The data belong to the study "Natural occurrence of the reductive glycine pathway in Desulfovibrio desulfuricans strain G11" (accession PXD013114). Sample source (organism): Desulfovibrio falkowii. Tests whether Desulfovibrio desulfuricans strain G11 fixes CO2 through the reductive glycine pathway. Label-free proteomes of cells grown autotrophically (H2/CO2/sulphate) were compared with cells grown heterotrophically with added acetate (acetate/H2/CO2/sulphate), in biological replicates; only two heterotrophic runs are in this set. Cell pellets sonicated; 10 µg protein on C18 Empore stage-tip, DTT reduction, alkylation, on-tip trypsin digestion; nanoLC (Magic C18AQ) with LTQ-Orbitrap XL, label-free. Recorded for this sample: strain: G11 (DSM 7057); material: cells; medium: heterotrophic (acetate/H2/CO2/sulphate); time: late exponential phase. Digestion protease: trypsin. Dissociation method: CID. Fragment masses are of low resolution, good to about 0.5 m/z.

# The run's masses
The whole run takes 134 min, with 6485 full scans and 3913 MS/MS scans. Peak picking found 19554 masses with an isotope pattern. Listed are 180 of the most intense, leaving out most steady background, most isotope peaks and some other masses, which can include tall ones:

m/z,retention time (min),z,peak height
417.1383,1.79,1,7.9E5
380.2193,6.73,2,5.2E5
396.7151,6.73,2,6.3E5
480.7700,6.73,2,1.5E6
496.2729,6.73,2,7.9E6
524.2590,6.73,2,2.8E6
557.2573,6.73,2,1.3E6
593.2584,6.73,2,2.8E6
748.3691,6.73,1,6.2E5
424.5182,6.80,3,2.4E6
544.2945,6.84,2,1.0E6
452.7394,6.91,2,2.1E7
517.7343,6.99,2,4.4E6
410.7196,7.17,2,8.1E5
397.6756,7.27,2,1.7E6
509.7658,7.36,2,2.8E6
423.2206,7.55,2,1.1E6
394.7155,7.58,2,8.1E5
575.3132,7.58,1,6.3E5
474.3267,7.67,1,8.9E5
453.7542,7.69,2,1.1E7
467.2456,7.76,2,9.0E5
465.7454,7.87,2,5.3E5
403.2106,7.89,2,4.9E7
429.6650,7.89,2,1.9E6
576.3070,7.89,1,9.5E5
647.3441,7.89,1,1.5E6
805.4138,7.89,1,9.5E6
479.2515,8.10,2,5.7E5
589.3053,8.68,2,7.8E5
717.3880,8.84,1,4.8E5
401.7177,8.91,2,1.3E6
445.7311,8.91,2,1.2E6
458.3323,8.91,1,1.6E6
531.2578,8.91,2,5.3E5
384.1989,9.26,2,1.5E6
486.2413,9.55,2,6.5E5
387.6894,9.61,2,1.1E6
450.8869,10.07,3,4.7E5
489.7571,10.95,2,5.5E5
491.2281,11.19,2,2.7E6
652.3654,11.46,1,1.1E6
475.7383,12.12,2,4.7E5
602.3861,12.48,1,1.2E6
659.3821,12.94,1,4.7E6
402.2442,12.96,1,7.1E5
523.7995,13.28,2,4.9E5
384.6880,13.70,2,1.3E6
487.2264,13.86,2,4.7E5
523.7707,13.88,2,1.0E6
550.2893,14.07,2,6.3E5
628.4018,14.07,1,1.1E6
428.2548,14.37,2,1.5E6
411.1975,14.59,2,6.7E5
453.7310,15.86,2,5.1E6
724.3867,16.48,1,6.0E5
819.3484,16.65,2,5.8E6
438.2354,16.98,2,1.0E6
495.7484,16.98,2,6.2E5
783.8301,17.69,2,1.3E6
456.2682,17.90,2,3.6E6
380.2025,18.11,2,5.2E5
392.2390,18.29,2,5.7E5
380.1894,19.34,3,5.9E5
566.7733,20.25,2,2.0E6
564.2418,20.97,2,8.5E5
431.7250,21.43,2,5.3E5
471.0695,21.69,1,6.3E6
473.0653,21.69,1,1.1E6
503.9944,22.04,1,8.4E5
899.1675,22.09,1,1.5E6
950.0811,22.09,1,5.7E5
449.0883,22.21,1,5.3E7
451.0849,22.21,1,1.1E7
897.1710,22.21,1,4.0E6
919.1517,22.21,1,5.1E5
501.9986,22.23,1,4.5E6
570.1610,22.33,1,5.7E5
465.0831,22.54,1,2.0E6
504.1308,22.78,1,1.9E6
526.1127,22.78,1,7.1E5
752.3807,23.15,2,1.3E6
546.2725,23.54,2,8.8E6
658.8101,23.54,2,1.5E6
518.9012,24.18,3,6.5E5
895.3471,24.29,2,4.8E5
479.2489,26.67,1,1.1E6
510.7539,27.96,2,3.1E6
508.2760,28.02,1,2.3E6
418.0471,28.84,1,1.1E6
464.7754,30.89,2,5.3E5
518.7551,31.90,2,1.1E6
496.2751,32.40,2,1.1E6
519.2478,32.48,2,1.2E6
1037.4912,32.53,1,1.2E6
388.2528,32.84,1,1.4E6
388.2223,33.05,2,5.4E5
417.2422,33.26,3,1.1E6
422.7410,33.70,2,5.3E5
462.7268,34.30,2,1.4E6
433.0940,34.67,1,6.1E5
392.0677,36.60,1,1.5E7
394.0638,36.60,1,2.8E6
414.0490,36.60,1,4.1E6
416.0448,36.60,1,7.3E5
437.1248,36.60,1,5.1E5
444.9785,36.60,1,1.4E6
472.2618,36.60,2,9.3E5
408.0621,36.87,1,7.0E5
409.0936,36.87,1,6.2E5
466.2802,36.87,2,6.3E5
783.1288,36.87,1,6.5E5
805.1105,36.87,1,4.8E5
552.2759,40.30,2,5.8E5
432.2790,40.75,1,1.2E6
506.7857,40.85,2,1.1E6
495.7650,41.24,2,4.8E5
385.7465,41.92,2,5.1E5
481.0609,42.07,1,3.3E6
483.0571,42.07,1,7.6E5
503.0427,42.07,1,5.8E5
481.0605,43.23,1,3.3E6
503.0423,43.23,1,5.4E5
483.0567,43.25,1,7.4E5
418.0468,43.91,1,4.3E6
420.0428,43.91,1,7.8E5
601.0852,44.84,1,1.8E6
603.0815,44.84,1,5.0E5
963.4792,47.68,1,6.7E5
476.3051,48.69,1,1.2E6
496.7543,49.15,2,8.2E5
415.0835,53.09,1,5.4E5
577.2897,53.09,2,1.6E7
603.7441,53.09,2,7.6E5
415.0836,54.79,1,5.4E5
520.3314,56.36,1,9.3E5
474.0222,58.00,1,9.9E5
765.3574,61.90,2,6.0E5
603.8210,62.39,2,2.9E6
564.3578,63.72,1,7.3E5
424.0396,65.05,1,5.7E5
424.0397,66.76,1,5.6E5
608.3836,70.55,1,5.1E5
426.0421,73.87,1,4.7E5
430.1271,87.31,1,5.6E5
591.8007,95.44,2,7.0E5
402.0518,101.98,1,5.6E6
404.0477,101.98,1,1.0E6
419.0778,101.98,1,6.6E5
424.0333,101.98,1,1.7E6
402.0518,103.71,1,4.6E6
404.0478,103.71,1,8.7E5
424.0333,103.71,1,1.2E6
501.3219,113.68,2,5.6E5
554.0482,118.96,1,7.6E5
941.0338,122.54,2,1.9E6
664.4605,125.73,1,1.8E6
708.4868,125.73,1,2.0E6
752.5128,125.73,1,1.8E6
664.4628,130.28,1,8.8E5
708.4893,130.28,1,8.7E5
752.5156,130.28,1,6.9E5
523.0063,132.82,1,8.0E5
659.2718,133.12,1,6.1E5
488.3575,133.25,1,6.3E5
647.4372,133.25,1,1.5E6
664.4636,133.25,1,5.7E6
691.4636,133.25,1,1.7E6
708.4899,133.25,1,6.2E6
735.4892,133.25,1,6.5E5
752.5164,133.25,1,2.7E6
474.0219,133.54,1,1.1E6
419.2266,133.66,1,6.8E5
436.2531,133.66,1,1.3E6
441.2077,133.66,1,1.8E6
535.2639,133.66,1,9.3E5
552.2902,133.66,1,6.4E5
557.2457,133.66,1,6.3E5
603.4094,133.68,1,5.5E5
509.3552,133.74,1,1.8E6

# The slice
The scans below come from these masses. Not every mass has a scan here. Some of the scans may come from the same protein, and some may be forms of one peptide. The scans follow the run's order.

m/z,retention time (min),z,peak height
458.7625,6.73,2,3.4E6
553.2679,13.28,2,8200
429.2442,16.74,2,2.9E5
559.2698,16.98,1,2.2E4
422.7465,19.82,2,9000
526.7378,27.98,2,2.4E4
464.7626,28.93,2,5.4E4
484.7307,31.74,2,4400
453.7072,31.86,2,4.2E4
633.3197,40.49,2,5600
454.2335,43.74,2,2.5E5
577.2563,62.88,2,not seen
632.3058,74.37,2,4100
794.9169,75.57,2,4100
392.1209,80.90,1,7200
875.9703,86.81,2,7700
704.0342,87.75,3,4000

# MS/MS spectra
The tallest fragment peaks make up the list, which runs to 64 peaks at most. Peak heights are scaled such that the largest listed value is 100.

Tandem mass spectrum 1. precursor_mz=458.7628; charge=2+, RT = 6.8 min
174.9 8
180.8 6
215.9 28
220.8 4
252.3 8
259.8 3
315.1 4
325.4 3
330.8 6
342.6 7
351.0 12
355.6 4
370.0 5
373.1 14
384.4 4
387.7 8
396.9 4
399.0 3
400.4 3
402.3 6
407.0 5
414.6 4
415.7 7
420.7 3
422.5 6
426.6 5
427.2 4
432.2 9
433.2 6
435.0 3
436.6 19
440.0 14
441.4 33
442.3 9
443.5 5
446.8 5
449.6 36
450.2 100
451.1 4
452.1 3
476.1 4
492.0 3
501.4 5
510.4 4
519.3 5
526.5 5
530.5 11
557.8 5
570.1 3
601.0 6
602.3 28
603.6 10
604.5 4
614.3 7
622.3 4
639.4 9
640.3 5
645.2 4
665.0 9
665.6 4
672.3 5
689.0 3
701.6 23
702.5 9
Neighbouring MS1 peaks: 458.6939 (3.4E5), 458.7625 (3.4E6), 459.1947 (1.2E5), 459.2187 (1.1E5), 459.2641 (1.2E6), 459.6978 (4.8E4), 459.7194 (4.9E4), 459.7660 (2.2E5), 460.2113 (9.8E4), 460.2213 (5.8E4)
Marked peaks:
m/z 174.9: y1 +R
m/z 373.1: y3 +TP
m/z 602.3: y5 +TK
m/z 351.0: y6(2+) +V
m/z 215.9: b2 +SQ
m/z 315.1: b3 +V
m/z 645.2: b6 +TKT
m/z 399.0: b4-17
m/z 449.6: p-18(2+)
Top hit: SQVTKTPR
Est. probability: 98%
Source protein: Nickel-dependent hydrogenase large subunit (Defa_13760, A0ABQ0E852)

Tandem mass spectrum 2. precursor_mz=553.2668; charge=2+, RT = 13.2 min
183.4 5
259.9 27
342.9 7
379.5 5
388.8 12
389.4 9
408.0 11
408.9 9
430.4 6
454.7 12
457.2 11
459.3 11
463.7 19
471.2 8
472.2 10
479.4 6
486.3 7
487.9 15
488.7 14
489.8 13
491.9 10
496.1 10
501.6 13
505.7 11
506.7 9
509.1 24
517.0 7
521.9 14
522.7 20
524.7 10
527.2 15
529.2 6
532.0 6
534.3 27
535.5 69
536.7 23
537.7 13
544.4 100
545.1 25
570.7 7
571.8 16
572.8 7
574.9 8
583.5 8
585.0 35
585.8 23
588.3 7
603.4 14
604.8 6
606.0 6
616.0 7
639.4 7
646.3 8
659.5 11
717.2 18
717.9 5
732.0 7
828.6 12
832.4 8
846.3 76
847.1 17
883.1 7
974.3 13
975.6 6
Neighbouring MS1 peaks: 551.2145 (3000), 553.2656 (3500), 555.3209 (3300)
Marked peaks:
m/z 846.3: y8
m/z 974.3: y9 +Q
m/z 487.9: y9(2+)
m/z 259.9: b2 +MQ
m/z 585.0: b5-18
m/z 388.8: b3 or y4
m/z 717.2: y7 or b6
m/z 544.4: p-18(2+)
Top hit: MQETINGNAK
Est. probability: 98%
Source protein: NADH-quinone oxidoreductase subunit C (Defa_03110, A0ABQ0E543)

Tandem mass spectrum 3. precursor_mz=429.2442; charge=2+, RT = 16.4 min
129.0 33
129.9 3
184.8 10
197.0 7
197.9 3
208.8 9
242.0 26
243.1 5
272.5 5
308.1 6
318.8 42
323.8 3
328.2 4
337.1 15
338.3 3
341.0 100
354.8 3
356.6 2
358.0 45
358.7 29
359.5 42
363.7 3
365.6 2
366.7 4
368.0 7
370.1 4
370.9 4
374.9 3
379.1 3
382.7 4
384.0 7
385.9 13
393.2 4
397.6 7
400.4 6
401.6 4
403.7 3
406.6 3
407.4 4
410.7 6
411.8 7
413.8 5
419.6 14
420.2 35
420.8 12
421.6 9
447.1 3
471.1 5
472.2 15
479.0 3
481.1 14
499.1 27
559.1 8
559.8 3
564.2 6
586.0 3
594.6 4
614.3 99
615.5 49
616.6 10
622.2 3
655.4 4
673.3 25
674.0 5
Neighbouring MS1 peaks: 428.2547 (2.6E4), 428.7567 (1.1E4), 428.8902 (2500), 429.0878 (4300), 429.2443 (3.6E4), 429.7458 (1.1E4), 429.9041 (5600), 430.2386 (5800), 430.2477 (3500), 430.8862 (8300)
Marked peaks:
m/z 472.2: y4
m/z 559.1: y5 +S
m/z 673.3: y6 +N
m/z 337.1: y6(2+)
m/z 184.8: b2 +LA
m/z 385.9: b4 +NS
m/z 499.1: b5 +I
m/z 586.0: b6 +S
m/z 368.0: b4-18
m/z 481.1: b5-18
m/z 420.2: p-18(2+)
Top hit: LANSISPR
Est. probability: 95%
Source protein: Nickel-dependent hydrogenase large subunit (Defa_13760, A0ABQ0E852)

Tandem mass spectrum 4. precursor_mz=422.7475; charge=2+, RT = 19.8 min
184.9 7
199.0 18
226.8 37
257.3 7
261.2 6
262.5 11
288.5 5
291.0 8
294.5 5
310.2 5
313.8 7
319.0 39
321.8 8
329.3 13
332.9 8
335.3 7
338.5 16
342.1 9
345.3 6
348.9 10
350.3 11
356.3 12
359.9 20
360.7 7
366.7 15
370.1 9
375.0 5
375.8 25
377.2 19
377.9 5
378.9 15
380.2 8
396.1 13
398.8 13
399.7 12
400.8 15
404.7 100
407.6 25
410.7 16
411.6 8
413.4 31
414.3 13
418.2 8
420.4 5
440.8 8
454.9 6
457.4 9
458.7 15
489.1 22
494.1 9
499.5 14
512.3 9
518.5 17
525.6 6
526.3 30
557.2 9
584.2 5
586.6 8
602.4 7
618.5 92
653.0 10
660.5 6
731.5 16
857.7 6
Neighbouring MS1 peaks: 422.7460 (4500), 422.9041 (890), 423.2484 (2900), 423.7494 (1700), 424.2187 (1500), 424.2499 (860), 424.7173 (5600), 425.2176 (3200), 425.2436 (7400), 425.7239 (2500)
Marked peaks:
m/z 319.0: y3 +GSR
m/z 418.2: y4 +V
m/z 489.1: y5 +A
m/z 618.5: y6 +E
m/z 731.5: y7 +I
m/z 356.3: b3 +IIE
m/z 526.3: b5 +AV
m/z 199.0: a2
m/z 413.4: p-18(2+)
Top hit: IIEAVGSR
Est. probability: 90%
Source protein: Beta-ketoacyl-[acyl-carrier-protein] synthase III (fabH, A0ABQ0E6K3)

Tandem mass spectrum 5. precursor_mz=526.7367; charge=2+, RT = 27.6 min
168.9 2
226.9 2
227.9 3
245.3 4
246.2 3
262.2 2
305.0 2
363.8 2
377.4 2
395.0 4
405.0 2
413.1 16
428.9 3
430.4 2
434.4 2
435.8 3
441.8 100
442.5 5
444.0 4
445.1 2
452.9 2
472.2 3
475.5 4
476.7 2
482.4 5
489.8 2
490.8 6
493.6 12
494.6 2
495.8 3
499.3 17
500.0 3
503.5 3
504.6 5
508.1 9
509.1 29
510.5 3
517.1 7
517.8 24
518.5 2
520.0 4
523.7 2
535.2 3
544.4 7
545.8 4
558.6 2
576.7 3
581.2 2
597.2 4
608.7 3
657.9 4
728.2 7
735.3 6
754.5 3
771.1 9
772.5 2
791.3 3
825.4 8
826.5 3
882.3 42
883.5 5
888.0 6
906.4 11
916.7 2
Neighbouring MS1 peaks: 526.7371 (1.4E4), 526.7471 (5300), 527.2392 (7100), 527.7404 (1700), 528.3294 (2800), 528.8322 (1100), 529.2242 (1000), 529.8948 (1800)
Marked peaks:
m/z 262.2: y2 +DK
m/z 728.2: y5 +C[Propionamide]YE
m/z 825.4: y6 +P
m/z 413.1: y6(2+)
m/z 882.3: y7 +G
m/z 441.8: y7(2+)
m/z 499.3: b5
m/z 791.3: b7 +YE
m/z 906.4: b8 +D
m/z 517.8: p-18(2+)
m/z 826.5: y6 13C
m/z 883.5: y7 13C
Top hit: GIGPC[Propionamide]YEDK
Est. probability: 99%
Source protein: Adenylosuccinate synthetase (purA, A0ABQ0EC90)

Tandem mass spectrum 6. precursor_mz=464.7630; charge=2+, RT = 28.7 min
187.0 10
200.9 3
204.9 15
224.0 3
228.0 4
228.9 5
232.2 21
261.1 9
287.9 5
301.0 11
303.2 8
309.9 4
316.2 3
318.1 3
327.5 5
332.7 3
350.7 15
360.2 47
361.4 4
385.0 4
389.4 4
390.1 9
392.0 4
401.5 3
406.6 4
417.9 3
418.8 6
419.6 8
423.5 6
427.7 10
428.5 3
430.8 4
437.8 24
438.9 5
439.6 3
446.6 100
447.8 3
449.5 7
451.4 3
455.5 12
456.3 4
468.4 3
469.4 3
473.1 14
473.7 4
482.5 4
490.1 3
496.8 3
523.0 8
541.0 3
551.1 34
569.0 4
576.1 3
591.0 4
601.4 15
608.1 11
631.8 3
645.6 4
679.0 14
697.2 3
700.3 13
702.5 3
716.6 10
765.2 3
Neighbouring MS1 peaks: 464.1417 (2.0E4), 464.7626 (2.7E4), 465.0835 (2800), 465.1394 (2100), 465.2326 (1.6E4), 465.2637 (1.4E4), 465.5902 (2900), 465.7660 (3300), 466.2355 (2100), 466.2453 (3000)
Marked peaks:
m/z 232.2: y2 +GR
m/z 303.2: y3 +A
m/z 360.2: y4 +G
m/z 601.4: y6 +QL
m/z 700.3: y7 +V
m/z 350.7: y7(2+)
m/z 361.4: y4 13C
Top hit: EVVQLGAGR
Est. probability: 99%
Source protein: Pitrilysin family protein (Defa_13450, A0ABQ0E868)

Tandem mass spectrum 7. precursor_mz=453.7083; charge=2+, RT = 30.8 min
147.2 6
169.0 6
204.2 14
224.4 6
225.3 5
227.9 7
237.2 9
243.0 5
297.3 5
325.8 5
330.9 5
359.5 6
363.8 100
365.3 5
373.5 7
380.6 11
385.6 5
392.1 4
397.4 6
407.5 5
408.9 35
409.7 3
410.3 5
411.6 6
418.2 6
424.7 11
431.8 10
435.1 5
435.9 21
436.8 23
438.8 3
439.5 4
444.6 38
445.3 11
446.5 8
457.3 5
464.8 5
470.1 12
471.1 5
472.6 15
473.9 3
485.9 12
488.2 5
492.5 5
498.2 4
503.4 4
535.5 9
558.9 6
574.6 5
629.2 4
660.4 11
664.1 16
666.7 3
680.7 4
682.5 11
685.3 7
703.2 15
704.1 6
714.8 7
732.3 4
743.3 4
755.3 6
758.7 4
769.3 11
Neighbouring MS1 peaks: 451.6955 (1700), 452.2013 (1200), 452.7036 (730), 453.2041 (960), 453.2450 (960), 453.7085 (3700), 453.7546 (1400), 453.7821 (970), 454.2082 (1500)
Marked peaks:
m/z 147.2: y1 +K
m/z 204.2: y2 +G
m/z 682.5: y5 +WYE
m/z 769.3: y6 +S
m/z 703.2: b5
m/z 380.6: b6(2+) +G
m/z 685.3: b5-18
m/z 444.6: p-18(2+)
m/z 704.1: b5 13C
Top hit: HSWYEGK
Est. probability: 95%
Source protein: Nickel-dependent hydrogenase large subunit (Defa_13760, A0ABQ0E852)

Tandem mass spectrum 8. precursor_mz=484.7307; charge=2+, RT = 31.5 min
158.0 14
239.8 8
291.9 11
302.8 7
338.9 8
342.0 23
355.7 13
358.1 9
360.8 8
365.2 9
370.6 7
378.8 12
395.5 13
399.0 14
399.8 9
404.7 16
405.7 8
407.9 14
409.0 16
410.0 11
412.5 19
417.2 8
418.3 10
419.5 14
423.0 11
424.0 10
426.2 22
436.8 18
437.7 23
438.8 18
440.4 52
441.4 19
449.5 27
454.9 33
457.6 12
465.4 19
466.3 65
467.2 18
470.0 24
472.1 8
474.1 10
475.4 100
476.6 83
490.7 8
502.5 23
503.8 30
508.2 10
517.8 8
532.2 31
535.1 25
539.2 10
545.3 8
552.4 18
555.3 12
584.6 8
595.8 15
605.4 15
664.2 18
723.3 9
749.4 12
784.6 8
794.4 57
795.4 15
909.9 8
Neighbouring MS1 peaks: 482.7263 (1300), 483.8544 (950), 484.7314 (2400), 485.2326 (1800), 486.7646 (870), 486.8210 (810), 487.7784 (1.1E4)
Marked peaks:
m/z 552.4: y4
m/z 417.2: b3 +RPY
m/z 532.2: b4 +D
m/z 794.4: b6 +FD
m/z 475.4: p-18(2+)
m/z 795.4: b6 13C
Top hit: RPYDFDR
Est. probability: 90%
Source protein: Pitrilysin family protein (Defa_13450, A0ABQ0E868)

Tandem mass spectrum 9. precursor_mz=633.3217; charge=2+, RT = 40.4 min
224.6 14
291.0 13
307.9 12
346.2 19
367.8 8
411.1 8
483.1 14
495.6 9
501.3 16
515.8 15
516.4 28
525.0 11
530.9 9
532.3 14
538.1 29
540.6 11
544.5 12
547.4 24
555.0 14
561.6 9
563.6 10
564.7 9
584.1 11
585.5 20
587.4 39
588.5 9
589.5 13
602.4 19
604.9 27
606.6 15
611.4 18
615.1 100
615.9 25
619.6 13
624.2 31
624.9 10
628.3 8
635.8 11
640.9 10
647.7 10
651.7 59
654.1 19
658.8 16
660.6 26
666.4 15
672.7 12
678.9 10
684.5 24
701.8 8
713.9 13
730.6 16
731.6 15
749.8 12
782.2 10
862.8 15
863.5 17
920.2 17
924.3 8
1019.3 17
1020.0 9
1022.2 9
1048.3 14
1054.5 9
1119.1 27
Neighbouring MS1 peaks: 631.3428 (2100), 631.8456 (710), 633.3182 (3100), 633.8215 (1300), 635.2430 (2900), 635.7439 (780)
Marked peaks:
m/z 346.2: y3 +QAK
m/z 516.4: y5 +AV
m/z 587.4: y6 +A
m/z 367.8: y7(2+) +F
m/z 863.5: y8 +E
m/z 547.4: y10(2+) +TE
m/z 532.3: b5
m/z 1048.3: b10
m/z 624.2: p-18(2+)
m/z 588.5: y6 13C
Top hit: ATTEEFAAVQAK
Est. probability: 99%
Source protein: Nickel-dependent hydrogenase large subunit (Defa_13760, A0ABQ0E852)

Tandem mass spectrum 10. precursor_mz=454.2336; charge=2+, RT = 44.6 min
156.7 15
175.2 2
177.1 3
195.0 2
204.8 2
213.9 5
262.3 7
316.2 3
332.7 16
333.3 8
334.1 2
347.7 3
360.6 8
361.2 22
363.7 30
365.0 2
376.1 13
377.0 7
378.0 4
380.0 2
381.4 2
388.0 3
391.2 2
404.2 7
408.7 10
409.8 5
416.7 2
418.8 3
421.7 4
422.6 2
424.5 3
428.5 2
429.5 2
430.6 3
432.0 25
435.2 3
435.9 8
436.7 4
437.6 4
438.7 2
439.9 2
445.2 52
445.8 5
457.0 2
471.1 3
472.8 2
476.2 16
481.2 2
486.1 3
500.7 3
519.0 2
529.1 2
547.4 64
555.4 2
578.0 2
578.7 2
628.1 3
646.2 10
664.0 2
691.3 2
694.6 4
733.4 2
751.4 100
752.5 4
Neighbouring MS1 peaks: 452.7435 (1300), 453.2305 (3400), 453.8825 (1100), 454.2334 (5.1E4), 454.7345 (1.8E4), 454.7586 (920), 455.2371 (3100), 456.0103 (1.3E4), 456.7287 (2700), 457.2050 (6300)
Marked peaks:
m/z 175.2: y1 +R
m/z 262.3: y2 +S
m/z 476.2: y4 +DV
m/z 547.4: y5 +A
m/z 751.4: y7 +GF
m/z 376.1: y7(2+)
m/z 432.0: b5
m/z 646.2: b7 +DV
m/z 361.2: y3 or b4
m/z 445.2: p-18(2+)
m/z 752.5: y7 13C
Top hit: GVGFADVSR
Est. probability: 99%
Source protein: Nickel-dependent hydrogenase large subunit (Defa_13760, A0ABQ0E852)

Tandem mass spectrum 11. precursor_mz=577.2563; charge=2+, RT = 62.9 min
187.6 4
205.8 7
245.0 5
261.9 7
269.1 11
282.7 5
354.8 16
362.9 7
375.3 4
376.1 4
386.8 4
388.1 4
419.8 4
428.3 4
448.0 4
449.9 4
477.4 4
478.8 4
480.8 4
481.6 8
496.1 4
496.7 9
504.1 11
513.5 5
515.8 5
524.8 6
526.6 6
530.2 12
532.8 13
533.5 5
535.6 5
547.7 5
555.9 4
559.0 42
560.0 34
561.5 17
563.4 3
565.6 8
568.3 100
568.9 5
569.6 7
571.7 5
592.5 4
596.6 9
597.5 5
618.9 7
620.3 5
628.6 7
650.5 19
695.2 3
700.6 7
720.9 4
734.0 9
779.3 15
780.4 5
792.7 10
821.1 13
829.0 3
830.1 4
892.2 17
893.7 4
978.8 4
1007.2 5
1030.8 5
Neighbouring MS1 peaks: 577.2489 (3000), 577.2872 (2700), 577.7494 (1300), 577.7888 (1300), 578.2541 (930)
Marked peaks: -
Top hit: not identified

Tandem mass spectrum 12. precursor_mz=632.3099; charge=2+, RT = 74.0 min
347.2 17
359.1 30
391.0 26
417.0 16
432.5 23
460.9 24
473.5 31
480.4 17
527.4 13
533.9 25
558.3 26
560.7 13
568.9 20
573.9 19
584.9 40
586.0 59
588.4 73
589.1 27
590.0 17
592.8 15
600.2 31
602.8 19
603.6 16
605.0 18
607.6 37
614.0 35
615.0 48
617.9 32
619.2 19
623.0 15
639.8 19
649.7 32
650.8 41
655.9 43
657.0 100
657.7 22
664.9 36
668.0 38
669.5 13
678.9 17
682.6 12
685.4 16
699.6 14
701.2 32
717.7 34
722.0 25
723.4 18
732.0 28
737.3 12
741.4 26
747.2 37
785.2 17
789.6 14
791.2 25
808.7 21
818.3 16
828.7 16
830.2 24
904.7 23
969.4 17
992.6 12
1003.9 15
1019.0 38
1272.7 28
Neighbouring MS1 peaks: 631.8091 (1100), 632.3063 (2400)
Marked peaks: -
Top hit: unknown

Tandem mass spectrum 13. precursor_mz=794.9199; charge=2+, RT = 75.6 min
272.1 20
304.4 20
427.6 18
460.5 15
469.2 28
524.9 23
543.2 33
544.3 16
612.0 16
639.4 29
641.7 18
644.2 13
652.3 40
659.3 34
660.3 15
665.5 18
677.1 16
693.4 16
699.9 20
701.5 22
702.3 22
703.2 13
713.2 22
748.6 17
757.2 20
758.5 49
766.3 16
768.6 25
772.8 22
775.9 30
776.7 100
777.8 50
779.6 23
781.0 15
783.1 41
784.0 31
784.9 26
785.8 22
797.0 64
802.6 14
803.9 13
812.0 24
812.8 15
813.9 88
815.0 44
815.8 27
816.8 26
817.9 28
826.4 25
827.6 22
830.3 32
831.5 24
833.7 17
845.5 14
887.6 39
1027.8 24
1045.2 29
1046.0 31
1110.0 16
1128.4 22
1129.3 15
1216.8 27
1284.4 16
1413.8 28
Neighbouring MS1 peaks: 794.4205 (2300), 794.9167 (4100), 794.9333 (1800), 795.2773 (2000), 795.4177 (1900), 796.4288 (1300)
Marked peaks:
m/z 304.4: y2 +ER
m/z 460.5: y4 +GV
m/z 659.3: y6 +AQ
m/z 887.6: y8 +LD
m/z 652.3: y13(2+)
m/z 702.3: y14(2+) +T
m/z 543.2: b6
m/z 701.5: b8 +GT
m/z 1413.8: b15
m/z 660.3: y6 13C
Top hit: ALTSGIGTLDAQGVER at M+1
Est. probability: 99%
Source protein: Pitrilysin family protein (Defa_13450, A0ABQ0E868)

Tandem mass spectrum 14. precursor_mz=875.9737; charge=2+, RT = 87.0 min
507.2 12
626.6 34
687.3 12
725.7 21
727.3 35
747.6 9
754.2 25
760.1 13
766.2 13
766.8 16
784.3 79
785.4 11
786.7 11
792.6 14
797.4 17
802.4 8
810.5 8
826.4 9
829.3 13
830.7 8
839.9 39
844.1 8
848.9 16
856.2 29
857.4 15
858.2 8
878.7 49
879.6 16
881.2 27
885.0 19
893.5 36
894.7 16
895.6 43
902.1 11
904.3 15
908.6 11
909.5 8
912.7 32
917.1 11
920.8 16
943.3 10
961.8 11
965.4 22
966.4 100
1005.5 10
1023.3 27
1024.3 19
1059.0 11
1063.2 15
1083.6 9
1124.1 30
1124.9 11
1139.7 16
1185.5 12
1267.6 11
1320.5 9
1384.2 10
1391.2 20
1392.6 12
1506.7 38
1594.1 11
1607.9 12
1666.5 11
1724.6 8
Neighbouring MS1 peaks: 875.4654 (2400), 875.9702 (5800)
Marked peaks:
m/z 727.3: y7
m/z 784.3: y8 +G
m/z 1267.6: y13
m/z 797.4: y17(2+)
m/z 754.2: b9
m/z 966.4: b11 +LV
m/z 1506.7: b17
m/z 1392.6: y15-17
m/z 785.4: y8 13C
Top hit: GVPSAAEAALVGTPVADPK at M+1
Est. probability: 40%
Source protein: Nickel-dependent hydrogenase large subunit (Defa_13760, A0ABQ0E852), if the peptide is right

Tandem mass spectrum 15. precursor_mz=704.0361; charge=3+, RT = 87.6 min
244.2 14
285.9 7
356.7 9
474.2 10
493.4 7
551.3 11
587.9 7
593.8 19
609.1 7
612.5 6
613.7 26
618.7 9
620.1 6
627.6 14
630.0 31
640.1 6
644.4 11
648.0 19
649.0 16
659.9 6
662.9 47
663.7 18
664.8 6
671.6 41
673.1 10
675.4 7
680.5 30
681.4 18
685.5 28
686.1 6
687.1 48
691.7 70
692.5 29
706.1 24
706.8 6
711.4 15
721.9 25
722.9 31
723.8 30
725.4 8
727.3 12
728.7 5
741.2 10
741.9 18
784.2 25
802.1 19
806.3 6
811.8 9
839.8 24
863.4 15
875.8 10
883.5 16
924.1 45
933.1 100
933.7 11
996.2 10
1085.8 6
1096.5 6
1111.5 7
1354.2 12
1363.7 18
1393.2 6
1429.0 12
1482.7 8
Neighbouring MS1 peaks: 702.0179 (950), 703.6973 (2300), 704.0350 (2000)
Marked peaks:
m/z 244.2: y2 +PK
m/z 727.3: y7
m/z 784.2: y8 +G
m/z 883.5: y9 +V
m/z 612.5: b6
m/z 613.7: b13(2+)
m/z 662.9: b14(2+) +V
m/z 691.7: b15(2+) +G
m/z 1482.7: b16 +T
m/z 741.9: b16(2+)
m/z 839.8: b18(2+) +PV
m/z 933.1: b20(2+) +AD
m/z 1363.7: b15-18
m/z 924.1: b20-18(2+)
m/z 875.8: y19(2+) or b19(2+)
Top hit: DDKGVPSAAEAALVGTPVADPK at M+2
Est. probability: 90%
Source protein: Nickel-dependent hydrogenase large subunit (Defa_13760, A0ABQ0E852)

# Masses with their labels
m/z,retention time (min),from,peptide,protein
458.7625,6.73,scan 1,SQVTKTPR,Nickel-dependent hydrogenase large subunit (A0ABQ0E852)
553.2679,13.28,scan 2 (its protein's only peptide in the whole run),MQETINGNAK,NADH-quinone oxidoreductase subunit C (A0ABQ0E543) (rests on one peptide)
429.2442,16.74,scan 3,LANSISPR,Nickel-dependent hydrogenase large subunit (A0ABQ0E852)
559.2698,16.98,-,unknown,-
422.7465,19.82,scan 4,IIEAVGSR,fabH
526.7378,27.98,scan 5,GIGPC[Propionamide]YEDK,purA
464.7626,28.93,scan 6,EVVQLGAGR,Pitrilysin family protein (A0ABQ0E868)
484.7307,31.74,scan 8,RPYDFDR,Pitrilysin family protein (A0ABQ0E868)
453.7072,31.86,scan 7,HSWYEGK,Nickel-dependent hydrogenase large subunit (A0ABQ0E852)
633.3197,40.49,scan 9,ATTEEFAAVQAK,Nickel-dependent hydrogenase large subunit (A0ABQ0E852)
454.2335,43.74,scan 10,GVGFADVSR,Nickel-dependent hydrogenase large subunit (A0ABQ0E852)
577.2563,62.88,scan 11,unknown,-
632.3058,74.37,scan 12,unknown,-
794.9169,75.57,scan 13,ALTSGIGTLDAQGVER at M+1,Pitrilysin family protein (A0ABQ0E868)
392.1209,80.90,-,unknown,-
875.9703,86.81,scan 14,GVPSAAEAALVGTPVADPK at M+1 (only a guess),"Nickel-dependent hydrogenase large subunit (A0ABQ0E852), if the peptide is right"
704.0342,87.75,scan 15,DDKGVPSAAEAALVGTPVADPK at M+2,Nickel-dependent hydrogenase large subunit (A0ABQ0E852)

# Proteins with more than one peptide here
- Scans 1, 3, 7, 9, 10 and 15: 6 peptides of Nickel-dependent hydrogenase large subunit (Defa_13760, A0ABQ0E852). These scans cover residues 2-9, 144-151, 153-164, 334-340, 462-470 and 501-522 of its 558 residues. Scan 14 may belong here too.
- Scans 6, 8 and 13: 3 peptides of Pitrilysin family protein (Defa_13450, A0ABQ0E868). These scans cover residues 478-486, 526-541 and 838-844 of its 878 residues.